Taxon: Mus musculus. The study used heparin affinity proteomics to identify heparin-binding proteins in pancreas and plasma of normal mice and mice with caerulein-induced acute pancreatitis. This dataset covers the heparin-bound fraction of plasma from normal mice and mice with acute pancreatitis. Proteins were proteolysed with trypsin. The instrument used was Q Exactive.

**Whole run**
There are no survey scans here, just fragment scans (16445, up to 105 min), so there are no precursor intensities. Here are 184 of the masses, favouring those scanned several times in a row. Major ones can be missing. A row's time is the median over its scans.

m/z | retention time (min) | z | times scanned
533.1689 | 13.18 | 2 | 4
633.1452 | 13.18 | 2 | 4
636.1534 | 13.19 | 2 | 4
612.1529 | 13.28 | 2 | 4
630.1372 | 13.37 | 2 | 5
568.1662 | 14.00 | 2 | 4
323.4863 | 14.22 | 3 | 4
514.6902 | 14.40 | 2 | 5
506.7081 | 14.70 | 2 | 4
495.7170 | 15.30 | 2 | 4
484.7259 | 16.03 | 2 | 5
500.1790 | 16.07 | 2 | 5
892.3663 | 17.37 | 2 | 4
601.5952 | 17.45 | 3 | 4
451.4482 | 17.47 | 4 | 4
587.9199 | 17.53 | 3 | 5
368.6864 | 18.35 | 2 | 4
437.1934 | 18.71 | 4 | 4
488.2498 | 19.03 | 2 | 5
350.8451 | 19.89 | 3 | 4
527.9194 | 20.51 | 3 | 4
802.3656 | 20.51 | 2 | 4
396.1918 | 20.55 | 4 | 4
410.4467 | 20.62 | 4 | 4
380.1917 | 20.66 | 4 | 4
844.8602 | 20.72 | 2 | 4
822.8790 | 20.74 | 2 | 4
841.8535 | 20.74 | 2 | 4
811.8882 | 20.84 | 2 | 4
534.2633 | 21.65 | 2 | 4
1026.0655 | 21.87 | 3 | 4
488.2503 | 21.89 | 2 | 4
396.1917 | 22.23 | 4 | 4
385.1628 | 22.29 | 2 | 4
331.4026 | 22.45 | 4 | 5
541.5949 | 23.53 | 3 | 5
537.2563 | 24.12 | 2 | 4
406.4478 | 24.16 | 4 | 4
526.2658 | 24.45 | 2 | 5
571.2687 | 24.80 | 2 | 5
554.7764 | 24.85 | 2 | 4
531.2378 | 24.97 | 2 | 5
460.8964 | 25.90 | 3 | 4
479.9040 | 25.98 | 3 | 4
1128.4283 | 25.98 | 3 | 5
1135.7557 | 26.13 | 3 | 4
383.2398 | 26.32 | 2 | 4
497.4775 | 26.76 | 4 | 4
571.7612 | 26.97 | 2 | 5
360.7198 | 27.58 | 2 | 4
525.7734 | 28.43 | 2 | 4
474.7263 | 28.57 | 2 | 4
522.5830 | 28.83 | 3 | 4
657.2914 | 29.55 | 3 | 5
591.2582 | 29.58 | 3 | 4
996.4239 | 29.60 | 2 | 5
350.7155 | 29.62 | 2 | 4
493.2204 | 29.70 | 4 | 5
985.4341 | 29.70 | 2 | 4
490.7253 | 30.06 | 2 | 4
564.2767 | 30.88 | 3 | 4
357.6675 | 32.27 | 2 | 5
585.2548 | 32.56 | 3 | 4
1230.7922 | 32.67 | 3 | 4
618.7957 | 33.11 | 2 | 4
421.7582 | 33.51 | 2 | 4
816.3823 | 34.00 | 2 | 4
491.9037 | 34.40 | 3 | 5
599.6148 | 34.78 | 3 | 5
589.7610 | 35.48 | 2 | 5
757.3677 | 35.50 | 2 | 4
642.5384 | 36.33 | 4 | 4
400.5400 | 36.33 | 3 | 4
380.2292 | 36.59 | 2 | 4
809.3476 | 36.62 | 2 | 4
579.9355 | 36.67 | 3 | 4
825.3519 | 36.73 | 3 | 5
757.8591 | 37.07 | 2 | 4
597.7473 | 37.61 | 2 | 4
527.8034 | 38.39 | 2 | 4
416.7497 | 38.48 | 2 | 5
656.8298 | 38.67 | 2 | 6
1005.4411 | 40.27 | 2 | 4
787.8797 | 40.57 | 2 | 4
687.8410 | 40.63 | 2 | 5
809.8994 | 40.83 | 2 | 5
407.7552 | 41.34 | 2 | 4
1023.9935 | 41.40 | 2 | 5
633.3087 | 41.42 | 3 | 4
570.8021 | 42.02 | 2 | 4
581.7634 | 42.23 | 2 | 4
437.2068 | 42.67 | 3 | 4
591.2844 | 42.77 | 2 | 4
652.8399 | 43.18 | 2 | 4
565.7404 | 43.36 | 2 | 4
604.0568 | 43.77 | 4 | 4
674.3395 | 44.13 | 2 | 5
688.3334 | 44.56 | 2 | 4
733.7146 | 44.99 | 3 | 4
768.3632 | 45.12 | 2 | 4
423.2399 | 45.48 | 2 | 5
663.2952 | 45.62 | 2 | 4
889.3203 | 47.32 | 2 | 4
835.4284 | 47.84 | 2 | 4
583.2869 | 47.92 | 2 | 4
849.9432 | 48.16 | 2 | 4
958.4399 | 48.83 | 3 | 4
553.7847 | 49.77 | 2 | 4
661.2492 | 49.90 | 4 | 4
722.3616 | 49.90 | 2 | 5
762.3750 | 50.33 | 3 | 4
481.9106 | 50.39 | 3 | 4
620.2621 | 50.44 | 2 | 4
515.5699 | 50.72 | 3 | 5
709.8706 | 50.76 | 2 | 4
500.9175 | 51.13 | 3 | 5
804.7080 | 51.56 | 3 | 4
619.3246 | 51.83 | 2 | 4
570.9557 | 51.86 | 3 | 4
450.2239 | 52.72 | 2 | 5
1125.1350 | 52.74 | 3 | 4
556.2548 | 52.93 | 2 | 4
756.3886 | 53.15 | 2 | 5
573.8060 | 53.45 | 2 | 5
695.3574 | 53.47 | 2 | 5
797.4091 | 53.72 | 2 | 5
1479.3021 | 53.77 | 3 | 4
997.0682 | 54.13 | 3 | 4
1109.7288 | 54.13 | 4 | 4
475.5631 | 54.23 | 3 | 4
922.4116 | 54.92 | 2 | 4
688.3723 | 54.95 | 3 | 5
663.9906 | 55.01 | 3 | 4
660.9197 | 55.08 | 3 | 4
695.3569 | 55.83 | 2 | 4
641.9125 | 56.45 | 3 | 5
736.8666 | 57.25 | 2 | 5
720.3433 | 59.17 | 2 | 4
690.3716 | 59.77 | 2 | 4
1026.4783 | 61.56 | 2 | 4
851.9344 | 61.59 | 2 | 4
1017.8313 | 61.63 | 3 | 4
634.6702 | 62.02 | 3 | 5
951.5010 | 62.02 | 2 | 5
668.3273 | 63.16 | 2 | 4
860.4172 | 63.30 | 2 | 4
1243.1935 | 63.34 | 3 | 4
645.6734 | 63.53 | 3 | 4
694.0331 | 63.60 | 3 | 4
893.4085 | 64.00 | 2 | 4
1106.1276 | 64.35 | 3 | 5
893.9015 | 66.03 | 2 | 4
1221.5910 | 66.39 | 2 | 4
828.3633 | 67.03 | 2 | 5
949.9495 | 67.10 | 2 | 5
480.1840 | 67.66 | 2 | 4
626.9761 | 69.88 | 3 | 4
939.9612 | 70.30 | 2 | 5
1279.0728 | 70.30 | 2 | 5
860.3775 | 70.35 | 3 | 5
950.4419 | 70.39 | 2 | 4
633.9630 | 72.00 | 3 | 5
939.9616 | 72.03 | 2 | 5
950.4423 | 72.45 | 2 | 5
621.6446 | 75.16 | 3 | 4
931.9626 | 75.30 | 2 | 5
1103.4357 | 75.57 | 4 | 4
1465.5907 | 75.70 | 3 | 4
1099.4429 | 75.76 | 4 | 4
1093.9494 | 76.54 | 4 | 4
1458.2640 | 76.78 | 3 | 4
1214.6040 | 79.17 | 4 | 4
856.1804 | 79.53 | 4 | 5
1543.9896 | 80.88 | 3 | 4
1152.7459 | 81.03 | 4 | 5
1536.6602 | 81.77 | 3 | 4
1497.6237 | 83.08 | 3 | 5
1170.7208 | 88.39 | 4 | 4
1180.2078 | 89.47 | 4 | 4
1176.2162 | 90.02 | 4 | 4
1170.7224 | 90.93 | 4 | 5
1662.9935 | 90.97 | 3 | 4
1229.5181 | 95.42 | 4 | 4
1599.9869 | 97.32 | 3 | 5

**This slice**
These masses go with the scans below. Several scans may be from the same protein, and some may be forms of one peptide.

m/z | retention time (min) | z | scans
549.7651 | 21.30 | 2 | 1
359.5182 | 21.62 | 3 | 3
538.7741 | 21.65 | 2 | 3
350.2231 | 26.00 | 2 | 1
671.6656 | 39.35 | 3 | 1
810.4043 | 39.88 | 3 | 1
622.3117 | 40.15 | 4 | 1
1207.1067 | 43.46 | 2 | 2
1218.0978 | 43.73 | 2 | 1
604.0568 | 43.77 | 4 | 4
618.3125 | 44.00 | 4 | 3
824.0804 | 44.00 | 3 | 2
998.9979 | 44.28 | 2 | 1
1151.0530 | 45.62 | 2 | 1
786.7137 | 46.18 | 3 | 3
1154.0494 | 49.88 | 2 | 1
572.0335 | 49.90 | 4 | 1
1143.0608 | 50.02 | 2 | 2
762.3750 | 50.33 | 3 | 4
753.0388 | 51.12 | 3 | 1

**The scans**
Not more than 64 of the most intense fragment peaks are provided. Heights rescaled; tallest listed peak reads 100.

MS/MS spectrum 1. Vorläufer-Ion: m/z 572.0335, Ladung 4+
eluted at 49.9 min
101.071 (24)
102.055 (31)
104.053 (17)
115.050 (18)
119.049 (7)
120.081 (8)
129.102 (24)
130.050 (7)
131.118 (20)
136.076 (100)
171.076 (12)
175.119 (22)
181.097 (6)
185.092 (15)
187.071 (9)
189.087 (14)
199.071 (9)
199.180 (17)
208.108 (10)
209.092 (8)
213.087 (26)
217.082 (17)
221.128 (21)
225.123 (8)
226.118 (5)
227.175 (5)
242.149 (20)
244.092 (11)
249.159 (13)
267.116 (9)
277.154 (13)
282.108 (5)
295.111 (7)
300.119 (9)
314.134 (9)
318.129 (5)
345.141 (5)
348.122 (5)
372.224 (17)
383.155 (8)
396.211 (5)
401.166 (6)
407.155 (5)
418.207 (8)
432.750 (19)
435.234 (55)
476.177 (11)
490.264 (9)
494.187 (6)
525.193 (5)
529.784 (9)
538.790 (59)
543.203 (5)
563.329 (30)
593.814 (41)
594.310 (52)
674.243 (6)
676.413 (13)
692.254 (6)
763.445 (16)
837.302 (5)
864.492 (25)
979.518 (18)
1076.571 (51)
Candidates:
  GGETSEMYLIQPDTSIKPYR	99%
Source protein: Fibrinogen beta chain (Fgb, Q8K0E8)
Assignments:
- 101.07: immonium Q
- 102.06: immonium E
- 104.05: immonium M
- 115.05: b2
- 136.08: immonium Y
- 171.08: internal TS-H2O
- 175.12: y1
- 185.09: internal PD-CO
- 187.07: internal GE
- 189.09: internal TS
- 199.07: internal SE-H2O
- 199.18: internal LI-CO
- 213.09: internal PD
- 217.08: internal SE
- 226.12: internal QP
- 227.18: internal LI
- 242.15: internal IQ
- 244.09: b3
- 249.16: internal YL-CO
- 267.12: internal MY-CO
- 277.15: internal YL
- 295.11: internal MY
- 300.12: internal ETS-H2O
- 314.13: internal PDT
- 318.13: internal ETS
- 345.14: b4
- 348.12: internal SEM
- 401.17: internal PDTS
- 418.21: y3-NH3
- 432.75: y7++
- 435.23: y3
- 490.26: y8++
- 529.78: y9-H2O++
- 538.79: y9++
- 543.20: b6-H2O
- 563.33: y4
- 593.81: y10-H2O++
- 594.31: y10-NH3++
- 674.24: b7-H2O
- 676.41: y5
- 692.25: b7
- 763.45: y6
- 837.30: b8-H2O
- 864.49: y7
- 979.52: y8
- 1076.57: y9

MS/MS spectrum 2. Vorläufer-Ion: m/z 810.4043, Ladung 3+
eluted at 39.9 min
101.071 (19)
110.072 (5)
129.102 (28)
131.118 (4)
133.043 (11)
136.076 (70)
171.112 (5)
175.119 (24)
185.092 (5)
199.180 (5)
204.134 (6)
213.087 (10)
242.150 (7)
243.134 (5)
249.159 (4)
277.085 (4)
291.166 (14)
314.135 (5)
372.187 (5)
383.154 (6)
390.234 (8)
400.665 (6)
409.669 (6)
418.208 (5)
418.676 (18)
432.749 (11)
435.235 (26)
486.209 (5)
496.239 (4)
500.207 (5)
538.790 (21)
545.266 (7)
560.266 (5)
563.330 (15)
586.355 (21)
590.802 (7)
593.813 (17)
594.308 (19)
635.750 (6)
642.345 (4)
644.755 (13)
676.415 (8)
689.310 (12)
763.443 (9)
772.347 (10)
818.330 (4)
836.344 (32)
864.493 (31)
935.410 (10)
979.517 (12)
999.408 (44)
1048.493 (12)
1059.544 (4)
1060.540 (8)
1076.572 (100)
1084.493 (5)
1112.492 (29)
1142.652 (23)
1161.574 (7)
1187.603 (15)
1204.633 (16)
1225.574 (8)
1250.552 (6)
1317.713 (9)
Against scan 1, this peptide measures about 144.09 Da heavier. Shared peaks include scan 1's y4, y5, y6, y7, y7++, y8, y9 and y9++. Shifted by that mass: that scan's b7 to 836.34 (b8 here).
Candidates:
  KGGETSEM(+15.99)YLIQPDTSIKPYR	99%
Source protein: Fibrinogen beta chain (Fgb, Q8K0E8)
Assignments:
- 101.07: immonium Q
- 136.08: immonium Y
- 175.12: y1
- 185.09: internal PD-CO
- 213.09: internal PD
- 242.15: internal IQ
- 277.09: internal EM(+15.99)
- 314.14: internal PDT
- 372.19: b4
- 409.67: b8-H2O++
- 418.21: y3-NH3
- 418.68: b8++
- 432.75: y7++
- 435.24: y3
- 500.21: b9++
- 538.79: y9++
- 560.27: b6
- 563.33: y4
- 593.81: y10-H2O++
- 594.31: y10-NH3++
- 642.35: internal PDTSIK
- 676.42: y5
- 689.31: b7
- 763.44: y6
- 772.35: b8-CH4SO
- 818.33: b8-H2O
- 836.34: b8
- 864.49: y7
- 935.41: b9-CH4SO
- 979.52: y8
- 999.41: b9
- 1048.49: b10-CH4SO
- 1059.54: y9-NH3
- 1076.57: y9
- 1084.49: a10
- 1112.49: b10
- 1161.57: b11-CH4SO
- 1187.60: y10-NH3
- 1204.63: y10
- 1225.57: b11
- 1317.71: y11
Likely co-fragmented peptide: TPC(+57.02)TVSC(+57.02)NIPVVSGK [z=2] - y2 204.13, y3 291.17, y4 390.23, y6 586.36, y10 1060.54

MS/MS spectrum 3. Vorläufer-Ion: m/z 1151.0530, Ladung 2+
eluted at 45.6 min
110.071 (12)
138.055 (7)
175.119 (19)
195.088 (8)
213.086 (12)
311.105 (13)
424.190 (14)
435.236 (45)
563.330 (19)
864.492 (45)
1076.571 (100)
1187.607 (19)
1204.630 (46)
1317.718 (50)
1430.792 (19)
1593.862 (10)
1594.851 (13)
Relative to scan 1, this peptide measures about 15.99 Da heavier. The peaks in common include that scan's y1, y3, y4, y7 and y9.
Candidates:
  GGETSEM(+15.99)YLIQPDTSIKPYR	90%
Source protein: Fibrinogen beta chain (Fgb, Q8K0E8)
Assignments:
- 175.12: y1
- 213.09: internal PD
- 311.11: internal M(+15.99)Y
- 424.19: internal M(+15.99)YL
- 435.24: y3
- 563.33: y4
- 864.49: y7
- 1076.57: y9
- 1187.61: y10-NH3
- 1204.63: y10
- 1317.72: y11
- 1430.79: y12
- 1593.86: y13

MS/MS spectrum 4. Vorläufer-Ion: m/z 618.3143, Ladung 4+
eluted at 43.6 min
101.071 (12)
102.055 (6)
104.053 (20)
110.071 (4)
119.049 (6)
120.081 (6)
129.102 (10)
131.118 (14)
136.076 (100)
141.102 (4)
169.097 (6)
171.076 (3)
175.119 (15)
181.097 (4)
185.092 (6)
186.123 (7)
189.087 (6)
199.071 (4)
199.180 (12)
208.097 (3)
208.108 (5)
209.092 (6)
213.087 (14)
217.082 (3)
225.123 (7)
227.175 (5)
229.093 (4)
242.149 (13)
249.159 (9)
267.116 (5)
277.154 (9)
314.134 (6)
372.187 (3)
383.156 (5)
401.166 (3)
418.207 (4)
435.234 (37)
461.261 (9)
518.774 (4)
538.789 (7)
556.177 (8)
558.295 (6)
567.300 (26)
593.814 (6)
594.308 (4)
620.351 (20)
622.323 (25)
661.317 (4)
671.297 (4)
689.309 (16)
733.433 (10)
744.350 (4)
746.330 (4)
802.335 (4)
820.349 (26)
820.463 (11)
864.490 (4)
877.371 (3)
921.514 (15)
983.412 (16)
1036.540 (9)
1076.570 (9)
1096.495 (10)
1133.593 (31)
Against scan 2, this peptide measures about 41.04 Da heavier. The peaks in common include that scan's b4, b7, y1 and y3.
Candidates:
  KGGETSEMYLIQPDTSIK(+57.02)PYR	90%
Source protein: Fibrinogen beta chain (Fgb, Q8K0E8)
Assignments:
- 101.07: immonium Q
- 102.06: immonium E
- 104.05: immonium M
- 136.08: immonium Y
- 169.10: b2-NH3
- 171.08: internal TS-H2O
- 175.12: y1
- 185.09: internal PD-CO
- 186.12: b2
- 189.09: internal TS
- 199.07: internal SE-H2O
- 199.18: internal LI-CO
- 213.09: internal PD
- 217.08: internal SE
- 227.18: internal LI
- 242.15: internal IQ
- 249.16: internal YL-CO
- 277.15: internal YL
- 314.13: internal PDT
- 372.19: b4
- 401.17: internal PDTS
- 418.21: y3-NH3
- 435.23: y3
- 461.26: y7++
- 518.77: y8++
- 558.30: y9-H2O++
- 567.30: y9++
- 620.35: y4
- 622.32: y10-H2O++
- 661.32: a7
- 671.30: b7-H2O
- 689.31: b7
- 733.43: y5
- 802.34: b8-H2O
- 820.35: b8
- 820.46: y6
- 921.51: y7
- 983.41: b9
- 1036.54: y8
- 1096.50: b10
- 1133.59: y9

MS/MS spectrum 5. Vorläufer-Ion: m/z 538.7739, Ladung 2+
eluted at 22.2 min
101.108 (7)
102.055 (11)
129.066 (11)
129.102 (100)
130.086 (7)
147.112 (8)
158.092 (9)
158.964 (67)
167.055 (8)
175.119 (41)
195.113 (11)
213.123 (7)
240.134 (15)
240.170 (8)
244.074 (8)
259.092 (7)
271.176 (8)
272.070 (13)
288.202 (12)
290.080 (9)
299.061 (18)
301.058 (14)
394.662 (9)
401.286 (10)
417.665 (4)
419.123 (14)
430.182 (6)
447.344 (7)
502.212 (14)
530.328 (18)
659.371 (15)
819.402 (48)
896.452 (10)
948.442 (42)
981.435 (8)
Candidates:
  KEC(+57.02)EEIIR	99%
Source protein: Fibrinogen beta chain (Fgb, Q8K0E8)
Assignments:
- 101.11: a1
- 102.06: immonium E
- 158.09: y1-NH3
- 175.12: y1
- 240.13: b2-H2O
- 271.18: y2-NH3
- 288.20: y2
- 401.29: y3
- 419.12: internal EC(+57.02)E
- 530.33: y4
- 659.37: y5
- 819.40: y6
- 948.44: y7

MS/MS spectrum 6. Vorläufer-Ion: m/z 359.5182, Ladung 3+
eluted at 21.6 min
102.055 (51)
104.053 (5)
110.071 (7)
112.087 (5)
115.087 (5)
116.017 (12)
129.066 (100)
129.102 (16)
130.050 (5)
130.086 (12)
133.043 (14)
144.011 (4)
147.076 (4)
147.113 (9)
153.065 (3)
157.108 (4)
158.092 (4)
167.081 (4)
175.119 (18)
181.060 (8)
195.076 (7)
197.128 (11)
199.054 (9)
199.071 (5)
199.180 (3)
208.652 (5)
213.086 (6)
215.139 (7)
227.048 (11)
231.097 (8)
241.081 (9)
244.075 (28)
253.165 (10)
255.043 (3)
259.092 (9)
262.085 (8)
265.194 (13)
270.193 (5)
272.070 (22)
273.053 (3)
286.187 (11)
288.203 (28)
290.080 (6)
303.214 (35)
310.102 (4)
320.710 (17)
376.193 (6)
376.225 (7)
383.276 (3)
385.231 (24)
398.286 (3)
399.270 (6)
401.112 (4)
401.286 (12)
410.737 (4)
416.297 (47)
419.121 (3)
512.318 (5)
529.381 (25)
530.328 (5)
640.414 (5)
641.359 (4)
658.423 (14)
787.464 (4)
Candidates:
  EC(+57.02)EEIIRK	99%
Source protein: Fibrinogen beta chain (Fgb, Q8K0E8)
Assignments:
- 102.06: a1
- 112.09: immonium R-NH3
- 129.10: y1-H2O
- 130.09: y1-NH3
- 133.04: immonium C(cam)
- 147.11: y1
- 208.65: y3++
- 231.10: internal EE-CO
- 241.08: internal EE-H2O
- 259.09: internal EE
- 262.09: a2
- 265.19: y4++
- 270.19: internal IR
- 272.07: b2-H2O
- 286.19: y2-NH3
- 290.08: b2
- 303.21: y2
- 320.71: y5-H2O++
- 383.28: internal IIR
- 385.23: y6-H2O++
- 398.29: y3-H2O
- 399.27: y3-NH3
- 401.11: b3-H2O
- 416.30: y3
- 419.12: b3
- 512.32: internal EIIR
- 529.38: y4
- 640.41: y5-H2O
- 658.42: y5
- 787.46: y6

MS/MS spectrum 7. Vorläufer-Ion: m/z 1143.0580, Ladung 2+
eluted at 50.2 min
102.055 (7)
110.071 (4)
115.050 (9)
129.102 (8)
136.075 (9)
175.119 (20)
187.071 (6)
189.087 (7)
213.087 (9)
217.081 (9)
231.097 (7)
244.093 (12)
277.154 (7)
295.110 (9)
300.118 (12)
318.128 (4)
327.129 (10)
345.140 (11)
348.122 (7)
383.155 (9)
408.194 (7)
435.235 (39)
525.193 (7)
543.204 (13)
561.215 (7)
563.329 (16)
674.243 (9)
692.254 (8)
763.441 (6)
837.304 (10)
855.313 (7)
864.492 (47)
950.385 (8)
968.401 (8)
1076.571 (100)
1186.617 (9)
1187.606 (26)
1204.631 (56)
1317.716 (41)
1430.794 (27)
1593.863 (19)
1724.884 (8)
Same neutral mass as scan 1, at another charge and at about the same time. Shared peaks include that scan's b4, b7, y1, y3, y4, y6, y7 and y9.
Candidates:
  GGETSEMYLIQPDTSIKPYR	99%
Source protein: Fibrinogen beta chain (Fgb, Q8K0E8)
Assignments:
- 102.06: immonium E
- 115.05: b2
- 136.08: immonium Y
- 175.12: y1
- 187.07: internal GE
- 189.09: internal TS
- 213.09: internal PD
- 217.08: internal SE
- 231.10: internal ET
- 244.09: b3
- 277.15: internal YL
- 295.11: internal MY
- 300.12: internal ETS-H2O
- 318.13: internal ETS
- 327.13: b4-H2O
- 345.14: b4
- 348.12: internal SEM
- 408.19: internal MYL
- 435.24: y3
- 543.20: b6-H2O
- 561.22: b6
- 563.33: y4
- 674.24: b7-H2O
- 692.25: b7
- 763.44: y6
- 837.30: b8-H2O
- 855.31: b8
- 864.49: y7
- 950.39: b9-H2O
- 968.40: b9
- 1076.57: y9
- 1186.62: y10-H2O
- 1187.61: y10-NH3
- 1204.63: y10
- 1317.72: y11
- 1430.79: y12
- 1593.86: y13

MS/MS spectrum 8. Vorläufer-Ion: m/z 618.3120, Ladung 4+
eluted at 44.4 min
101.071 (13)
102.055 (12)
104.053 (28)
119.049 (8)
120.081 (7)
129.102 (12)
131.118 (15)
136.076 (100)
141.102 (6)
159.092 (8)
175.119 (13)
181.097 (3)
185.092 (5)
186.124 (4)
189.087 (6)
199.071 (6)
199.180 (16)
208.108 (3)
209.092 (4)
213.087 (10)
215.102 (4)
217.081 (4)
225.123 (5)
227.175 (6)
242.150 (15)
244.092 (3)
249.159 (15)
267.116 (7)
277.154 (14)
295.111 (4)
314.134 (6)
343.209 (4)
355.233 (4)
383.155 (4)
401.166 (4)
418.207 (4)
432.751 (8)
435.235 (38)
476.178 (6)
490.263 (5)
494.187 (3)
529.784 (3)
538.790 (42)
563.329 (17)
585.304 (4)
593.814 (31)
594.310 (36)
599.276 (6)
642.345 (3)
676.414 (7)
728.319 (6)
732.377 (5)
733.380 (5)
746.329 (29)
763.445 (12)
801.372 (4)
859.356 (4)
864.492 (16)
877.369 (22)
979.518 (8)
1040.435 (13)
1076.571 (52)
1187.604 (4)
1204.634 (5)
Candidates:
  (+57.02)-KGGETSEMYLIQPDTSIKPYR	50%
  KGGE(+57.02)TSEMYLIQPDTSIKPYR	15%
  none of these	35%
Same sequence; the site is what is uncertain.
Source protein: Fibrinogen beta chain (Fgb, Q8K0E8), if the peptide is right
Assignments for the first candidate:
- 101.07: immonium Q
- 102.06: immonium E
- 104.05: immonium M
- 136.08: immonium Y
- 175.12: y1
- 185.09: internal PD-CO
- 186.12: b1
- 189.09: internal TS
- 199.07: internal SE-H2O
- 199.18: internal LI-CO
- 213.09: internal PD
- 217.08: internal SE
- 227.18: internal LI
- 242.15: internal IQ
- 244.09: internal GGE
- 249.16: internal YL-CO
- 267.12: internal MY-CO
- 277.15: internal YL
- 295.11: internal MY
- 314.13: internal PDT
- 355.23: internal LIQ
- 401.17: internal PDTS
- 418.21: y3-NH3
- 432.75: y7++
- 435.24: y3
- 490.26: y8++
- 529.78: y9-H2O++
- 538.79: y9++
- 563.33: y4
- 593.81: y10-H2O++
- 594.31: y10-NH3++
- 599.28: b6-H2O
- 642.35: internal PDTSIK
- 676.41: y5
- 728.32: b7-H2O
- 746.33: b7
- 763.45: y6
- 859.36: b8-H2O
- 864.49: y7
- 877.37: b8
- 979.52: y8
- 1040.44: b9
- 1076.57: y9
- 1187.60: y10-NH3
- 1204.63: y10

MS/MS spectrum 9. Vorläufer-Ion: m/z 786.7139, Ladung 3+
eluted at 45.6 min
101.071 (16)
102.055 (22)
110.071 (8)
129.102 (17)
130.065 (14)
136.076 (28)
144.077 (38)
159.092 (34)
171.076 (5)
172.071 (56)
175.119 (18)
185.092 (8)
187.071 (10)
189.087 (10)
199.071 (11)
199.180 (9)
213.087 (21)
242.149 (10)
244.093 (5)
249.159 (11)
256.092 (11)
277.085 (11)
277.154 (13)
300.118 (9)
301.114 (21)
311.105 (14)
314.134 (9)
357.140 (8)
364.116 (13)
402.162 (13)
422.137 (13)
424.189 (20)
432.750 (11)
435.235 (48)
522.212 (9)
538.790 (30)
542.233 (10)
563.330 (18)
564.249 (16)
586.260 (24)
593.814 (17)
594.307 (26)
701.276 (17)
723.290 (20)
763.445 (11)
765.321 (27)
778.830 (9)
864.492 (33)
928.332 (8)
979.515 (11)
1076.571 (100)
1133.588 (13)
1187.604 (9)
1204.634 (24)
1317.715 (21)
Compared with scan 3, this peptide measures about 57.03 Da heavier. Recurring here: scan 3's y1, y3, y4, y7, y9, y10 and y11.
Candidates:
  (+57.02)-GGETSEM(+15.99)YLIQPDTSIKPYR	75%
  none of these	25%
Source protein: Fibrinogen beta chain (Fgb, Q8K0E8), if the peptide is right
Assignments:
- 101.07: immonium Q
- 102.06: immonium E
- 136.08: immonium Y
- 144.08: a2
- 171.08: internal TS-H2O
- 172.07: b2
- 175.12: y1
- 185.09: internal PD-CO
- 187.07: internal GE
- 189.09: internal TS
- 213.09: internal PD
- 242.15: internal IQ
- 249.16: internal YL-CO
- 277.09: internal EM(+15.99)
- 277.15: internal YL
- 301.11: b3
- 311.11: internal M(+15.99)Y
- 314.13: internal PDT
- 364.12: internal SEM(+15.99)
- 402.16: b4
- 424.19: internal M(+15.99)YL
- 432.75: y7++
- 435.24: y3
- 538.79: y9++
- 563.33: y4
- 593.81: y10-H2O++
- 594.31: y10-NH3++
- 701.28: b7-CH4SO
- 763.45: y6
- 864.49: y7
- 928.33: b8
- 979.52: y8
- 1076.57: y9
- 1187.60: y10-NH3
- 1204.63: y10
- 1317.72: y11

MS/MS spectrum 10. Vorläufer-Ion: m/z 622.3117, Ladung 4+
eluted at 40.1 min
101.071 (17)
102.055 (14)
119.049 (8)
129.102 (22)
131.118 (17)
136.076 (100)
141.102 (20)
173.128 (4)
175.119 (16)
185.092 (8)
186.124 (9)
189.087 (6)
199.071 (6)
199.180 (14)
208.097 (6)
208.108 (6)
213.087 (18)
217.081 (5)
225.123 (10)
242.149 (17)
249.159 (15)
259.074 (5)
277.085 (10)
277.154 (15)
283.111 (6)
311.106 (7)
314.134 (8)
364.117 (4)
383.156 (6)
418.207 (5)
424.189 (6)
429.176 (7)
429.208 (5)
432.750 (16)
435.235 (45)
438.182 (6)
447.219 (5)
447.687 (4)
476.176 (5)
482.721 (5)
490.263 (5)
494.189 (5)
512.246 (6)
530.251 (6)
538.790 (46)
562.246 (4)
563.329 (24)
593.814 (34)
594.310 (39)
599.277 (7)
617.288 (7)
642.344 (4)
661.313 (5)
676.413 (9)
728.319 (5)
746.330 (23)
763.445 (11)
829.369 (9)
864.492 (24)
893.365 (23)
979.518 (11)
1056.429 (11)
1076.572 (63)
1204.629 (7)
Candidates:
  (+57.02)-KGGETSEM(+15.99)YLIQPDTSIKPYR	45%
  KGGE(+57.02)TSEM(+15.99)YLIQPDTSIKPYR	25%
  none of these	30%
Same sequence; the site is what is uncertain.
Source protein: Fibrinogen beta chain (Fgb, Q8K0E8), if the peptide is right
Assignments for the first candidate:
- 101.07: immonium Q
- 102.06: immonium E
- 136.08: immonium Y
- 175.12: y1
- 185.09: internal PD-CO
- 186.12: b1
- 189.09: internal TS
- 199.07: internal SE-H2O
- 213.09: internal PD
- 217.08: internal SE
- 242.15: internal IQ
- 249.16: internal YL-CO
- 259.07: internal EM(+15.99)-H2O
- 277.09: internal EM(+15.99)
- 277.15: internal YL
- 283.11: internal M(+15.99)Y-CO
- 311.11: internal M(+15.99)Y
- 314.13: internal PDT
- 364.12: internal SEM(+15.99)
- 418.21: y3-NH3
- 424.19: internal M(+15.99)YL
- 429.21: b4
- 432.75: y7++
- 435.24: y3
- 438.18: b8-H2O++
- 490.26: y8++
- 512.25: b5-H2O
- 530.25: b5
- 538.79: y9++
- 563.33: y4
- 593.81: y10-H2O++
- 594.31: y10-NH3++
- 599.28: b6-H2O
- 617.29: b6
- 642.34: internal PDTSIK
- 676.41: y5
- 728.32: b7-H2O
- 746.33: b7
- 763.45: y6
- 829.37: b8-CH4SO
- 864.49: y7
- 893.37: b8
- 979.52: y8
- 1056.43: b9
- 1076.57: y9
- 1204.63: y10

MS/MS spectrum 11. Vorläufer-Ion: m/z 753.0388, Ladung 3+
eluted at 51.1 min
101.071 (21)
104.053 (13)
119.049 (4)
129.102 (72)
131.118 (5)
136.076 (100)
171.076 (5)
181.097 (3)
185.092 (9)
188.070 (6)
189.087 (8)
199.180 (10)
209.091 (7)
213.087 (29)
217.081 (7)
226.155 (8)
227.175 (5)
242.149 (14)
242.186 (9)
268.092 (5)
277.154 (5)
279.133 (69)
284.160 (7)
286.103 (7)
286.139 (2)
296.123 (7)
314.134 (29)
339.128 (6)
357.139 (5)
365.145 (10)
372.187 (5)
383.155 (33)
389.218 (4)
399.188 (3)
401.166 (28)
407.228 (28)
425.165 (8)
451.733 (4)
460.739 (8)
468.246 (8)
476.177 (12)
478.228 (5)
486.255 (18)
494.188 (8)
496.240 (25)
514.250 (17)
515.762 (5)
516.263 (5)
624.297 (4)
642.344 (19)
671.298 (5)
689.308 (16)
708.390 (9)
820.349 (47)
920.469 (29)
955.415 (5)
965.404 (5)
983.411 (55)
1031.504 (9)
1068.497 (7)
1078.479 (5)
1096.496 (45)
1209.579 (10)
Against scan 4, this peptide measures about 213.13 Da lighter. Recurring here: scan 4's b4, b7, b8, b9 and b10. Moved by the same mass, divided by the ion's charge: that scan's y4 to 407.23 (y3 here), y7 to 708.39 (y6 here), y9 to 920.47 (y8 here), y9++ to 460.74 (y8++ here).
Candidates:
  KGGETSEMYLIQPDTSIKPY	99%
Source protein: Fibrinogen beta chain (Fgb, Q8K0E8)
Assignments:
- 101.07: immonium Q
- 104.05: immonium M
- 136.08: immonium Y
- 171.08: internal TS-H2O
- 185.09: internal PD-CO
- 189.09: internal TS
- 199.18: internal LI-CO
- 213.09: internal PD
- 217.08: internal SE
- 226.16: internal KP
- 227.18: internal LI
- 242.15: internal IQ
- 242.19: internal IK
- 277.15: internal YL
- 279.13: y2
- 296.12: internal PDT-H2O
- 314.13: internal PDT
- 372.19: b4
- 389.22: y3-H2O
- 401.17: internal PDTS
- 407.23: y3
- 451.73: y8-H2O++
- 460.74: y8++
- 514.25: internal PDTSI
- 515.76: y9-H2O++
- 516.26: y9-H2O++ isotope
- 642.34: internal PDTSIK
- 671.30: b7-H2O
- 689.31: b7
- 708.39: y6
- 820.35: b8
- 920.47: y8
- 955.42: a9
- 965.40: b9-H2O
- 983.41: b9
- 1031.50: y9-NH3
- 1068.50: a10
- 1078.48: b10-H2O
- 1096.50: b10
- 1209.58: b11

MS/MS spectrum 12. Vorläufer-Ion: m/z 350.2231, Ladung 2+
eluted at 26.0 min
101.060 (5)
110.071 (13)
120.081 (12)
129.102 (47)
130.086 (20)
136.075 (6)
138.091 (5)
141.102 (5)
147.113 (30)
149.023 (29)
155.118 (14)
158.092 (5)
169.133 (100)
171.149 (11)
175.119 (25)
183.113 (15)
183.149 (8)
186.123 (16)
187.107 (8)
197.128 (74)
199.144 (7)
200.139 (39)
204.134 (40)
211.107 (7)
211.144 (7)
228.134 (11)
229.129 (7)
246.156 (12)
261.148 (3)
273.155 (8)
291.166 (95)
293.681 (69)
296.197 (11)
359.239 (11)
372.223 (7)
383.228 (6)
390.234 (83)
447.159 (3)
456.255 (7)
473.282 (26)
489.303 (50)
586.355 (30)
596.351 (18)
Candidates:
  IPVVSGK	99%
Source protein: Fibrinogen beta chain (Fgb, Q8K0E8)
Assignments:
- 129.10: y1-H2O
- 130.09: y1-NH3
- 147.11: y1
- 169.13: internal PV-CO
- 171.15: internal VV-CO
- 183.15: a2
- 186.12: y2-H2O
- 187.11: y2-NH3
- 197.13: internal PV
- 199.14: internal VV
- 204.13: y2
- 211.14: b2
- 273.16: y3-H2O
- 291.17: y3
- 293.68: y6++
- 296.20: internal PVV
- 372.22: y4-H2O
- 383.23: internal PVVS
- 390.23: y4
- 489.30: y5
- 586.36: y6

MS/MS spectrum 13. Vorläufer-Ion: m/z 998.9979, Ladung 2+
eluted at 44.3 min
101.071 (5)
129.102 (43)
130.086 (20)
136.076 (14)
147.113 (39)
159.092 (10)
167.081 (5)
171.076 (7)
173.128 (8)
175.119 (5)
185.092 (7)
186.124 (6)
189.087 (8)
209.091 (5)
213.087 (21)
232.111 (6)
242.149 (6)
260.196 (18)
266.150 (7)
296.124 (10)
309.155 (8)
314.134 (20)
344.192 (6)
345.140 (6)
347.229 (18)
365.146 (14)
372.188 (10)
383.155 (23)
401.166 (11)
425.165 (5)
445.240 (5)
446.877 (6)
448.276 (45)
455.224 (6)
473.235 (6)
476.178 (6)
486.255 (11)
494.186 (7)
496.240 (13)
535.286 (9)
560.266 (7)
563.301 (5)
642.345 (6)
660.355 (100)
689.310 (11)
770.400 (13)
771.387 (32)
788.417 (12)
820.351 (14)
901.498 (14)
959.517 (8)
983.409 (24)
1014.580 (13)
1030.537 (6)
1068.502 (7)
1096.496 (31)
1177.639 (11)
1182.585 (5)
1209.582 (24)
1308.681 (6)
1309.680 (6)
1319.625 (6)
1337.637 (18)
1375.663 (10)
Compared with scan 11, the neutral mass is about 260.11 Da lighter. The peaks in common include that scan's b4, b7, b8, b9, b10 and b11. Moved by the same mass: that scan's y3 to 147.11 (y1 here), y6 to 448.28 (y4 here), y8 to 660.36 (y6 here).
Candidates:
  KGGETSEMYLIQPDTSIK	99%
Source protein: Fibrinogen beta chain (Fgb, Q8K0E8)
Assignments:
- 101.07: immonium Q
- 129.10: y1-H2O
- 130.09: y1-NH3
- 136.08: immonium Y
- 147.11: y1
- 171.08: internal TS-H2O
- 185.09: internal PD-CO
- 186.12: b2
- 189.09: internal TS
- 213.09: internal PD
- 242.15: internal IQ
- 260.20: y2
- 296.12: internal PDT-H2O
- 314.13: internal PDT
- 344.19: a4
- 345.14: internal GGET
- 347.23: y3
- 372.19: b4
- 401.17: internal PDTS
- 445.24: a5
- 448.28: y4
- 455.22: b5-H2O
- 473.24: b5
- 560.27: b6
- 563.30: y5
- 642.35: y6-H2O
- 660.36: y6
- 689.31: b7
- 770.40: y7-H2O
- 771.39: y7-NH3
- 788.42: y7
- 820.35: b8
- 901.50: y8
- 983.41: b9
- 1014.58: y9
- 1068.50: a10
- 1096.50: b10
- 1177.64: y10
- 1209.58: b11
- 1308.68: y11
- 1309.68: y11 isotope
- 1319.63: b12-H2O
- 1337.64: b12

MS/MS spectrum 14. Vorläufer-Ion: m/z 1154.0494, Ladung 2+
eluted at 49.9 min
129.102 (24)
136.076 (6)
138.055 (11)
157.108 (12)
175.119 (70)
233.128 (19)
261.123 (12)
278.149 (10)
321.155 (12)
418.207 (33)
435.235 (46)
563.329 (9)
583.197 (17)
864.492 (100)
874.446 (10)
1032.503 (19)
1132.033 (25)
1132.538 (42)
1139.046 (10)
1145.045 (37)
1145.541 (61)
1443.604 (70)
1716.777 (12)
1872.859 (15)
Candidates:
  GGETSEMYLIQPDTSIKPYR + a sodium ion in place of a proton (+21.982 Da) (site open)	40%
  none of these	60%
Source protein: Fibrinogen beta chain (Fgb, Q8K0E8), if the peptide is right
Assignments:
- 136.08: immonium Y
- 157.11: y1-H2O
- 175.12: y1
- 233.13: internal PY-CO
- 261.12: internal PY
- 321.16: y2-NH3
- 418.21: y3-NH3
- 435.24: y3
- 563.33: y4
- 583.20: b6
- 864.49: y7
- 1145.05: p-H2O++
- 1145.54: p-NH3++
- 1443.60: b13
- 1872.86: b17

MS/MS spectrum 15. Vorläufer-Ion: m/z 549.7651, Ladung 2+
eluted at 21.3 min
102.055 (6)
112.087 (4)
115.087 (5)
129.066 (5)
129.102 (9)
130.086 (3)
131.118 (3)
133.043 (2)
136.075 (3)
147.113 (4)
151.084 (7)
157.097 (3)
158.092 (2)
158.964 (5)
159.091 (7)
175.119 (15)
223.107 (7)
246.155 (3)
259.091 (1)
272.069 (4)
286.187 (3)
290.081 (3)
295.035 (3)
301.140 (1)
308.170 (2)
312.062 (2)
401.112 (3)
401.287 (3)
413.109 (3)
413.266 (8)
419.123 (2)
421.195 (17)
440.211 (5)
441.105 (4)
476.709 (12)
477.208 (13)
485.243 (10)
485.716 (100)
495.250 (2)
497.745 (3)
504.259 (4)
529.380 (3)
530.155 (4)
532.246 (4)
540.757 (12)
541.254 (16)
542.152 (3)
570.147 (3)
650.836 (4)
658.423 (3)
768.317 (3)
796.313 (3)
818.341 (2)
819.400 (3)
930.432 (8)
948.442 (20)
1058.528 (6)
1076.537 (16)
Relative to scan 6, this peptide measures about 21.98 Da heavier. Recurring here: that scan's b2, y1, y4 and y5. Moved by the same mass: that scan's b3 to 441.11.
Candidates:
  EC(+57.02)EEIIRK, carrying a sodium ion in place of a proton (+21.982 Da) at an undetermined site	90%
Source protein: Fibrinogen beta chain (Fgb, Q8K0E8)
Assignments:
- 102.06: a1
- 112.09: immonium R-NH3
- 129.10: y1-H2O
- 130.09: y1-NH3
- 133.04: immonium C(cam)
- 147.11: y1
- 272.07: b2-H2O
- 286.19: y2-NH3
- 290.08: b2
- 413.11: a3
- 441.11: b3
- 476.71: b7++
- 477.21: b7++ isotope
- 485.24: y7++
- 529.38: y4
- 540.76: p-H2O++
- 541.25: p-NH3++
- 542.15: a4
- 570.15: b4
- 658.42: y5
- 768.32: a6
- 796.31: b6

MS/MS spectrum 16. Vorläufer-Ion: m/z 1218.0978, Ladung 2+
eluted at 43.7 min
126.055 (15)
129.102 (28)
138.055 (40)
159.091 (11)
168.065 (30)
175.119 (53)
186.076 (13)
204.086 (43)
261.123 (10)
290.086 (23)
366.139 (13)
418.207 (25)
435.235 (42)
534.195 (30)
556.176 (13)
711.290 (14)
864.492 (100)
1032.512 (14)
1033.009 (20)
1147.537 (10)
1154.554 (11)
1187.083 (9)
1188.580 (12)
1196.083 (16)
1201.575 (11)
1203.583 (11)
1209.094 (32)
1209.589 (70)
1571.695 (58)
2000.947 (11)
Candidates:
  KGGETSEMYLIQPDTSIKPYR plus a sodium ion in place of a proton (+21.982 Da), site not determined	40%
  none of these	60%
Source protein: Fibrinogen beta chain (Fgb, Q8K0E8), if the peptide is right
Assignments:
- 175.12: y1
- 261.12: internal PY
- 418.21: y3-NH3
- 435.24: y3
- 864.49: y7
- 1032.51: y17++
- 1033.01: y17++ isotope
- 1209.09: p-H2O++
- 1209.59: b11
- 1571.70: b14
- 2000.95: b18

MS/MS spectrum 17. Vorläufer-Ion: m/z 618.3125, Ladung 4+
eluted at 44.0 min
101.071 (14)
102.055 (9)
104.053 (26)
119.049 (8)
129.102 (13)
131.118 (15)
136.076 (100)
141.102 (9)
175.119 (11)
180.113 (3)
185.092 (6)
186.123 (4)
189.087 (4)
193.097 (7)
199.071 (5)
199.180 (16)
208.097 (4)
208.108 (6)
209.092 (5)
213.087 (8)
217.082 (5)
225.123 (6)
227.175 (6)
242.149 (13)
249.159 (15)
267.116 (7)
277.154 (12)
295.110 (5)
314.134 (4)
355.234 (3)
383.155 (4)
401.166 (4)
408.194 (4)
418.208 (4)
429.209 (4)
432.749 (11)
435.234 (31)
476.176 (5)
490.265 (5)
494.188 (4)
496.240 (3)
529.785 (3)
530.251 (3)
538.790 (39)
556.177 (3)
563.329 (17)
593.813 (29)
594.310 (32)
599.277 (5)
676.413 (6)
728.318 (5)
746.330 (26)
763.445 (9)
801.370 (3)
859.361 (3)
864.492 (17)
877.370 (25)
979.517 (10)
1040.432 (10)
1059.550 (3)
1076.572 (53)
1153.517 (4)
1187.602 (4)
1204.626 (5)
Candidates:
  KGGE(+57.02)TSEMYLIQPDTSIKPYR	40%
  (+57.02)-KGGETSEMYLIQPDTSIKPYR	30%
  none of these	30%
Same sequence; the site is what is uncertain.
Source protein: Fibrinogen beta chain (Fgb, Q8K0E8), if the peptide is right
Assignments for the first candidate:
- 101.07: immonium Q
- 102.06: immonium E
- 104.05: immonium M
- 136.08: immonium Y
- 175.12: y1
- 185.09: internal PD-CO
- 186.12: b2
- 189.09: internal TS
- 199.07: internal SE-H2O
- 199.18: internal LI-CO
- 213.09: internal PD
- 217.08: internal SE
- 227.18: internal LI
- 242.15: internal IQ
- 249.16: internal YL-CO
- 267.12: internal MY-CO
- 277.15: internal YL
- 295.11: internal MY
- 314.13: internal PDT
- 355.23: internal LIQ
- 401.17: internal PDTS
- 408.19: internal MYL
- 418.21: y3-NH3
- 429.21: b4
- 432.75: y7++
- 435.23: y3
- 490.27: y8++
- 529.79: y9-H2O++
- 530.25: b5
- 538.79: y9++
- 563.33: y4
- 593.81: y10-H2O++
- 594.31: y10-NH3++
- 599.28: b6-H2O
- 676.41: y5
- 728.32: b7-H2O
- 746.33: b7
- 763.45: y6
- 859.36: b8-H2O
- 864.49: y7
- 877.37: b8
- 979.52: y8
- 1040.43: b9
- 1059.55: y9-NH3
- 1076.57: y9
- 1153.52: b10
- 1187.60: y10-NH3
- 1204.63: y10

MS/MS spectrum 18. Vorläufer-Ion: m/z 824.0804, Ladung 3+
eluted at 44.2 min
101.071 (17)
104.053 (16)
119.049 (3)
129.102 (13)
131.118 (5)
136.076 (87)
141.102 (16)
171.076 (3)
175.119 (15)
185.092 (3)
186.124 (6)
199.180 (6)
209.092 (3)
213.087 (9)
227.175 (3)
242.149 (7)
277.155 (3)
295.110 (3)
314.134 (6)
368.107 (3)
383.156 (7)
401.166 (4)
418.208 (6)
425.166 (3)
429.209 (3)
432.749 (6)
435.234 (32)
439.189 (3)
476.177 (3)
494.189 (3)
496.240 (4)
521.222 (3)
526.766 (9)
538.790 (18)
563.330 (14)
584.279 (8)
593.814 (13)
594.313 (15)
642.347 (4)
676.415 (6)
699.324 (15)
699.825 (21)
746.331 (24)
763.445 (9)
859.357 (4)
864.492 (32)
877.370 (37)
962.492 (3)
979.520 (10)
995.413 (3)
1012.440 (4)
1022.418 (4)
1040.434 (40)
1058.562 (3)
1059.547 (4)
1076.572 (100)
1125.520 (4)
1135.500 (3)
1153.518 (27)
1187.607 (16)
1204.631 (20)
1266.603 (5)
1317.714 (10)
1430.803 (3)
Against scan 2, this peptide measures about 41.03 Da heavier. Recurring here: that scan's y6, y7, y7++, y8, y9, y9++, y10 and y11. Moved by the same mass, divided by the ion's charge: scan 2's b8 to 877.37, b8++ to 439.19, b9 to 1040.43, b10 to 1153.52, b11 to 1266.60.
Candidates:
  (+57.02)-KGGETSEMYLIQPDTSIKPYR	50%
  KGGE(+57.02)TSEMYLIQPDTSIKPYR	20%
  none of these	30%
Same sequence; the site is what is uncertain.
Source protein: Fibrinogen beta chain (Fgb, Q8K0E8), if the peptide is right
Assignments for the first candidate:
- 101.07: immonium Q
- 104.05: immonium M
- 136.08: immonium Y
- 175.12: y1
- 185.09: internal PD-CO
- 186.12: b1
- 199.18: internal LI-CO
- 213.09: internal PD
- 227.18: internal LI
- 242.15: internal IQ
- 277.16: internal YL
- 295.11: internal MY
- 314.13: internal PDT
- 401.17: internal PDTS
- 418.21: y3-NH3
- 429.21: b4
- 432.75: y7++
- 435.23: y3
- 439.19: b8++
- 538.79: y9++
- 563.33: y4
- 593.81: y10-H2O++
- 594.31: y10-H2O++ isotope
- 642.35: internal PDTSIK
- 676.42: y5
- 746.33: b7
- 763.45: y6
- 859.36: b8-H2O
- 864.49: y7
- 877.37: b8
- 962.49: y8-NH3
- 979.52: y8
- 1012.44: a9
- 1022.42: b9-H2O
- 1040.43: b9
- 1058.56: y9-H2O
- 1059.55: y9-NH3
- 1076.57: y9
- 1125.52: a10
- 1135.50: b10-H2O
- 1153.52: b10
- 1187.61: y10-NH3
- 1204.63: y10
- 1266.60: b11
- 1317.71: y11
- 1430.80: y12

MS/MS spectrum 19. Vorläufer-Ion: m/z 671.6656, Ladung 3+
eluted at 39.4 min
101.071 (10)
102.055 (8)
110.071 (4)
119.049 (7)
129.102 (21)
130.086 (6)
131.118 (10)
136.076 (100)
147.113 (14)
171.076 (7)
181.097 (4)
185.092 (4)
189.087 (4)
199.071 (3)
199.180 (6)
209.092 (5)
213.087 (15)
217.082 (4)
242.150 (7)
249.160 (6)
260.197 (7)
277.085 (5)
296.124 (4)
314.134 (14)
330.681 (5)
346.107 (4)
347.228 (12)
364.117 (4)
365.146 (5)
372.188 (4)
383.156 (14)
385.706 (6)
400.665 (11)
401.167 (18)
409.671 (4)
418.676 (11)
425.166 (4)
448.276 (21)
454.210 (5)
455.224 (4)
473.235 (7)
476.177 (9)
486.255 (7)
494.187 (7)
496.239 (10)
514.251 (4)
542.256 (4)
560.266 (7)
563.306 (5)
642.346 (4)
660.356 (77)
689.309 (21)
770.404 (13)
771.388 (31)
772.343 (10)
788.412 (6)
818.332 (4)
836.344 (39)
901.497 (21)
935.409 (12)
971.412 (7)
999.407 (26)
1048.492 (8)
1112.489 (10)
Against scan 13, this peptide measures about 15.99 Da heavier. The peaks in common include that scan's y1, y2, y3, y4, y5, y6, y7 and y8. Moved by the same mass: that scan's b8 to 836.34, b9 to 999.41, b10 to 1112.49.
Candidates:
  KGGETSEM(+15.99)YLIQPDTSIK	99%
Source protein: Fibrinogen beta chain (Fgb, Q8K0E8)
Assignments:
- 101.07: immonium Q
- 102.06: immonium E
- 129.10: y1-H2O
- 130.09: y1-NH3
- 136.08: immonium Y
- 147.11: y1
- 171.08: internal TS-H2O
- 185.09: internal PD-CO
- 189.09: internal TS
- 199.07: internal SE-H2O
- 213.09: internal PD
- 217.08: internal SE
- 242.15: internal IQ
- 260.20: y2
- 277.09: internal EM(+15.99)
- 296.12: internal PDT-H2O
- 314.13: internal PDT
- 330.68: y6++
- 346.11: internal SEM(+15.99)-H2O
- 347.23: y3
- 364.12: internal SEM(+15.99)
- 372.19: b4
- 385.71: y7-H2O++
- 401.17: internal PDTS
- 409.67: b8-H2O++
- 418.68: b8++
- 448.28: y4
- 455.22: b5-H2O
- 473.24: b5
- 514.25: internal PDTSI
- 542.26: b6-H2O
- 560.27: b6
- 563.31: y5
- 642.35: y6-H2O
- 660.36: y6
- 689.31: b7
- 770.40: y7-H2O
- 771.39: y7-NH3
- 772.34: b8-CH4SO
- 788.41: y7
- 818.33: b8-H2O
- 836.34: b8
- 901.50: y8
- 935.41: b9-CH4SO
- 971.41: a9
- 999.41: b9
- 1048.49: b10-CH4SO
- 1112.49: b10

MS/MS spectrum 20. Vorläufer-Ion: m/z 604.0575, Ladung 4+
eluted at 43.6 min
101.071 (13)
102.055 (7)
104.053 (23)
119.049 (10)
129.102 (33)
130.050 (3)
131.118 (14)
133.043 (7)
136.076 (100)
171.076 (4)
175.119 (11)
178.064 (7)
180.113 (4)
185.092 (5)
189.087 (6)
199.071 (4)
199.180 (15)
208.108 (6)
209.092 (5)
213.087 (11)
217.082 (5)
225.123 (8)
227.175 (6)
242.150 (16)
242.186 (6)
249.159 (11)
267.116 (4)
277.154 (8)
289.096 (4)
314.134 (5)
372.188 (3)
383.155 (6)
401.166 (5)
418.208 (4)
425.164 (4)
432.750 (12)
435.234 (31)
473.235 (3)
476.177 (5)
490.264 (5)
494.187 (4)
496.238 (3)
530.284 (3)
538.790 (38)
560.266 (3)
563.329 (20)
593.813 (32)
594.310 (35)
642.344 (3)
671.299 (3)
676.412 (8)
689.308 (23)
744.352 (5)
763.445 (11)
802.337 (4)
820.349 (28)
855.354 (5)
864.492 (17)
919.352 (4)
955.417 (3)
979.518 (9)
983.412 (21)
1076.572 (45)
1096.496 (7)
Relative to scan 4, the neutral mass is about 57.03 Da lighter. Recurring here: that scan's b4, b7, b8, b9, b10, y1 and y3. Shifted by that mass, divided by the ion's charge: scan 4's y4 to 563.33, y5 to 676.41, y6 to 763.45, y7 to 864.49, y7++ to 432.75.
Candidates:
  KGGETSEMYLIQPDTSIKPYR	99%
Source protein: Fibrinogen beta chain (Fgb, Q8K0E8)
Assignments:
- 101.07: immonium Q
- 102.06: immonium E
- 104.05: immonium M
- 136.08: immonium Y
- 171.08: internal TS-H2O
- 175.12: y1
- 185.09: internal PD-CO
- 189.09: internal TS
- 199.07: internal SE-H2O
- 199.18: internal LI-CO
- 213.09: internal PD
- 217.08: internal SE
- 227.18: internal LI
- 242.15: internal IQ
- 242.19: internal IK
- 249.16: internal YL-CO
- 277.15: internal YL
- 314.13: internal PDT
- 372.19: b4
- 401.17: internal PDTS
- 418.21: y3-NH3
- 432.75: y7++
- 435.23: y3
- 473.24: b5
- 490.26: y8++
- 538.79: y9++
- 560.27: b6
- 563.33: y4
- 593.81: y10-H2O++
- 594.31: y10-NH3++
- 642.34: internal PDTSIK
- 671.30: b7-H2O
- 676.41: y5
- 689.31: b7
- 763.45: y6
- 802.34: b8-H2O
- 820.35: b8
- 864.49: y7
- 955.42: a9
- 979.52: y8
- 983.41: b9
- 1076.57: y9
- 1096.50: b10

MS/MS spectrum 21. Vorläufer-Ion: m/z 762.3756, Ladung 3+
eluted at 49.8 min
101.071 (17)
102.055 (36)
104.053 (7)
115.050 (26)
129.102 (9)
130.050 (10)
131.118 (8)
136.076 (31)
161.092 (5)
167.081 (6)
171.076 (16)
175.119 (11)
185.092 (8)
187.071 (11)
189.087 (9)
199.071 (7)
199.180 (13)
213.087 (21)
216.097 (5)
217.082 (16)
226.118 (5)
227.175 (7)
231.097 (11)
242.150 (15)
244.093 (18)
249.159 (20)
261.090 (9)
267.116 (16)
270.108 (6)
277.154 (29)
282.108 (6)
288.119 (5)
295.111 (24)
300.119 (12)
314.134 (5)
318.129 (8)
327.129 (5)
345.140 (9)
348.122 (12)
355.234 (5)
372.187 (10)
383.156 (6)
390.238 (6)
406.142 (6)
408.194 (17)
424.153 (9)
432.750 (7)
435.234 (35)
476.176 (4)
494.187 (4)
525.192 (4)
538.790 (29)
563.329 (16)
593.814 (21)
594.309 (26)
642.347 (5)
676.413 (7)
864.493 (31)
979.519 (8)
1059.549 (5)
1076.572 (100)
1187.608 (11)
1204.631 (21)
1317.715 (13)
Same neutral mass as scan 1, in a different charge state and at about the same time. Shared peaks include scan 1's y3, y4, y5, y7, y7++, y8, y9 and y9++.
Candidates:
  GGETSEMYLIQPDTSIKPYR	99%
Source protein: Fibrinogen beta chain (Fgb, Q8K0E8)
Assignments:
- 101.07: immonium Q
- 102.06: immonium E
- 104.05: immonium M
- 115.05: b2
- 136.08: immonium Y
- 161.09: internal TS-CO
- 171.08: internal TS-H2O
- 175.12: y1
- 185.09: internal PD-CO
- 187.07: internal GE
- 189.09: internal TS
- 199.07: internal SE-H2O
- 199.18: internal LI-CO
- 213.09: internal PD
- 216.10: a3
- 217.08: internal SE
- 226.12: internal QP
- 227.18: internal LI
- 231.10: internal ET
- 242.15: internal IQ
- 244.09: b3
- 249.16: internal YL-CO
- 261.09: internal EM
- 267.12: internal MY-CO
- 270.11: internal GET-H2O
- 277.15: internal YL
- 288.12: internal GET
- 295.11: internal MY
- 300.12: internal ETS-H2O
- 314.13: internal PDT
- 318.13: internal ETS
- 327.13: b4-H2O
- 345.14: b4
- 348.12: internal SEM
- 355.23: internal LIQ
- 390.24: internal YLI
- 406.14: internal EMY-H2O
- 408.19: internal MYL
- 424.15: internal EMY
- 432.75: y7++
- 435.23: y3
- 538.79: y9++
- 563.33: y4
- 593.81: y10-H2O++
- 594.31: y10-NH3++
- 642.35: internal PDTSIK
- 676.41: y5
- 864.49: y7
- 979.52: y8
- 1059.55: y9-NH3
- 1076.57: y9
- 1187.61: y10-NH3
- 1204.63: y10
- 1317.72: y11

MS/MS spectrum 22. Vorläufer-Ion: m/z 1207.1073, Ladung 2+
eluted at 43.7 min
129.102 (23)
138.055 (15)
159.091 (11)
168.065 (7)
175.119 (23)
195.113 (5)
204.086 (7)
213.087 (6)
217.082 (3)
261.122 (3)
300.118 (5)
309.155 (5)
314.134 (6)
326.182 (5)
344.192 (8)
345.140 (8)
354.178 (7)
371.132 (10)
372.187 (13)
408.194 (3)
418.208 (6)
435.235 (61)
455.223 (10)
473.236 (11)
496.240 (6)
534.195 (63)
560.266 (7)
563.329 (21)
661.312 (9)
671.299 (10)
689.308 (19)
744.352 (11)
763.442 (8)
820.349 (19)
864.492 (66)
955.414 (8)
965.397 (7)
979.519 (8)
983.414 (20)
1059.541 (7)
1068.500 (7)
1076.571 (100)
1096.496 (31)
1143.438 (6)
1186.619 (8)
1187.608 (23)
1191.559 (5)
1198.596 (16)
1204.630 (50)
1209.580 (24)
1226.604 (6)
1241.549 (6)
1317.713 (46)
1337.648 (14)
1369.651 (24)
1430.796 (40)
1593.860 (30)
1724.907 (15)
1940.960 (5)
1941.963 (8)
Same neutral mass as scan 20, at another charge and at about the same time. Shared peaks include that scan's b10, y1, y3, y4, y6, y7, y8 and y9.
Candidates:
  KGGETSEMYLIQPDTSIKPYR	99%
Source protein: Fibrinogen beta chain (Fgb, Q8K0E8)
Assignments:
- 175.12: y1
- 213.09: internal PD
- 217.08: internal SE
- 261.12: internal PY
- 314.13: internal PDT
- 344.19: a4
- 345.14: internal GGET
- 354.18: b4-H2O
- 372.19: b4
- 408.19: internal MYL
- 418.21: y3-NH3
- 435.24: y3
- 455.22: b5-H2O
- 473.24: b5
- 560.27: b6
- 563.33: y4
- 661.31: a7
- 671.30: b7-H2O
- 689.31: b7
- 763.44: y6
- 820.35: b8
- 864.49: y7
- 955.41: a9
- 965.40: b9-H2O
- 979.52: y8
- 983.41: b9
- 1059.54: y9-NH3
- 1068.50: a10
- 1076.57: y9
- 1096.50: b10
- 1186.62: y10-H2O
- 1187.61: y10-NH3
- 1191.56: b11-H2O
- 1198.60: p-NH3++
- 1204.63: y10
- 1209.58: b11
- 1317.71: y11
- 1337.65: b12
- 1430.80: y12
- 1593.86: y13
- 1724.91: y14
- 1940.96: y16
- 1941.96: y16 isotope

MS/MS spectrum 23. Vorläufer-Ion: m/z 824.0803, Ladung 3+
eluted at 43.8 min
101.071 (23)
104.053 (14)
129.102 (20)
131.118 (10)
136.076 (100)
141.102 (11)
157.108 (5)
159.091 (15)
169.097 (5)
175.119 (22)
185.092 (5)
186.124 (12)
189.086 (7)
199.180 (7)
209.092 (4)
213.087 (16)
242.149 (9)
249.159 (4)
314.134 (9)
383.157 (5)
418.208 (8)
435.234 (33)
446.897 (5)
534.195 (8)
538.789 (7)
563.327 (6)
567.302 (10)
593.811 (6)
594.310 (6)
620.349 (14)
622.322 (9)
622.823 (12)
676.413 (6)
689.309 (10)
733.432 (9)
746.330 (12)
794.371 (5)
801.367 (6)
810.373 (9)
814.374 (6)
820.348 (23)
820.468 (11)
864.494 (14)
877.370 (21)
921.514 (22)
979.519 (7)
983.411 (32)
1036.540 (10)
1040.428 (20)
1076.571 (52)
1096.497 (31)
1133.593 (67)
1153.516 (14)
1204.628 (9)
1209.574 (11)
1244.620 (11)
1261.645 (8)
The same neutral mass as scan 4, at another charge and at about the same time. Shared peaks include that scan's y3, y4, y5, y6, y7, y8, y9 and y9++.
Candidates:
  KGGETSEMYLIQPDTSIK(+57.02)PYR	70%
  none of these	30%
Source protein: Fibrinogen beta chain (Fgb, Q8K0E8), if the peptide is right
Assignments:
- 101.07: immonium Q
- 104.05: immonium M
- 136.08: immonium Y
- 157.11: y1-H2O
- 169.10: b2-NH3
- 175.12: y1
- 185.09: internal PD-CO
- 186.12: b2
- 189.09: internal TS
- 213.09: internal PD
- 242.15: internal IQ
- 314.13: internal PDT
- 418.21: y3-NH3
- 435.23: y3
- 567.30: y9++
- 620.35: y4
- 622.32: y10-H2O++
- 622.82: y10-H2O++ isotope
- 689.31: b7
- 733.43: y5
- 820.35: b8
- 820.47: y6
- 921.51: y7
- 983.41: b9
- 1036.54: y8
- 1096.50: b10
- 1133.59: y9
- 1209.57: b11
- 1244.62: y10-NH3
- 1261.65: y10

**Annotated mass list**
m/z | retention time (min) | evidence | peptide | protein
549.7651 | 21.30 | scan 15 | EC(+57.02)EEIIRK, carrying a sodium ion in place of a proton (+21.982 Da) at an undetermined site | Fgb
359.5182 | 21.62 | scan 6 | EC(+57.02)EEIIRK | Fgb
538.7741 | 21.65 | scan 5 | KEC(+57.02)EEIIR | Fgb
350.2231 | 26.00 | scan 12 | IPVVSGK | Fgb
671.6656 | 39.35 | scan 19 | KGGETSEM(+15.99)YLIQPDTSIK | Fgb
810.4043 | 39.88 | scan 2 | KGGETSEM(+15.99)YLIQPDTSIKPYR | Fgb
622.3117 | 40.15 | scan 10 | (+57.02)-KGGETSEM(+15.99)YLIQPDTSIKPYR (only a guess) | Fgb, if the peptide is right
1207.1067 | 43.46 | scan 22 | KGGETSEMYLIQPDTSIKPYR | Fgb
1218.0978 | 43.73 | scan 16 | KGGETSEMYLIQPDTSIKPYR with a sodium ion in place of a proton (+21.982 Da) (unlocalised) (only a guess) | Fgb, if the peptide is right
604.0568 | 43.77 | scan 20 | KGGETSEMYLIQPDTSIKPYR | Fgb
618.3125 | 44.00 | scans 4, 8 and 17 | KGGETSEMYLIQPDTSIK(+57.02)PYR | Fgb
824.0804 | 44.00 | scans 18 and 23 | KGGETSEMYLIQPDTSIK(+57.02)PYR (uncertain) | Fgb, if the peptide is right
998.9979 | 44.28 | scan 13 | KGGETSEMYLIQPDTSIK | Fgb
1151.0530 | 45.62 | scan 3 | GGETSEM(+15.99)YLIQPDTSIKPYR | Fgb
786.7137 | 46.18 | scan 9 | (+57.02)-GGETSEM(+15.99)YLIQPDTSIKPYR (uncertain) | Fgb, if the peptide is right
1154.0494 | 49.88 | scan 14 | GGETSEMYLIQPDTSIKPYR plus a sodium ion in place of a proton (+21.982 Da), site not determined (only a guess) | Fgb, if the peptide is right
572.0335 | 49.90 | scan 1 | GGETSEMYLIQPDTSIKPYR | Fgb
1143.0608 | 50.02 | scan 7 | GGETSEMYLIQPDTSIKPYR | Fgb
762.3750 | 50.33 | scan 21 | GGETSEMYLIQPDTSIKPYR | Fgb
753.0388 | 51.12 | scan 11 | KGGETSEMYLIQPDTSIKPY | Fgb

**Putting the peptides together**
- Scans 1, 2, 3, 4, 5, 6, 7, 11, 12, 13, 15, 19, 20, 21 and 22: 7 peptides of Fibrinogen beta chain (Fgb, Q8K0E8). These scans cover residues 223-257 of its 481 residues. Scans 8, 9, 10, 14, 16, 17, 18 and 23 may belong here too.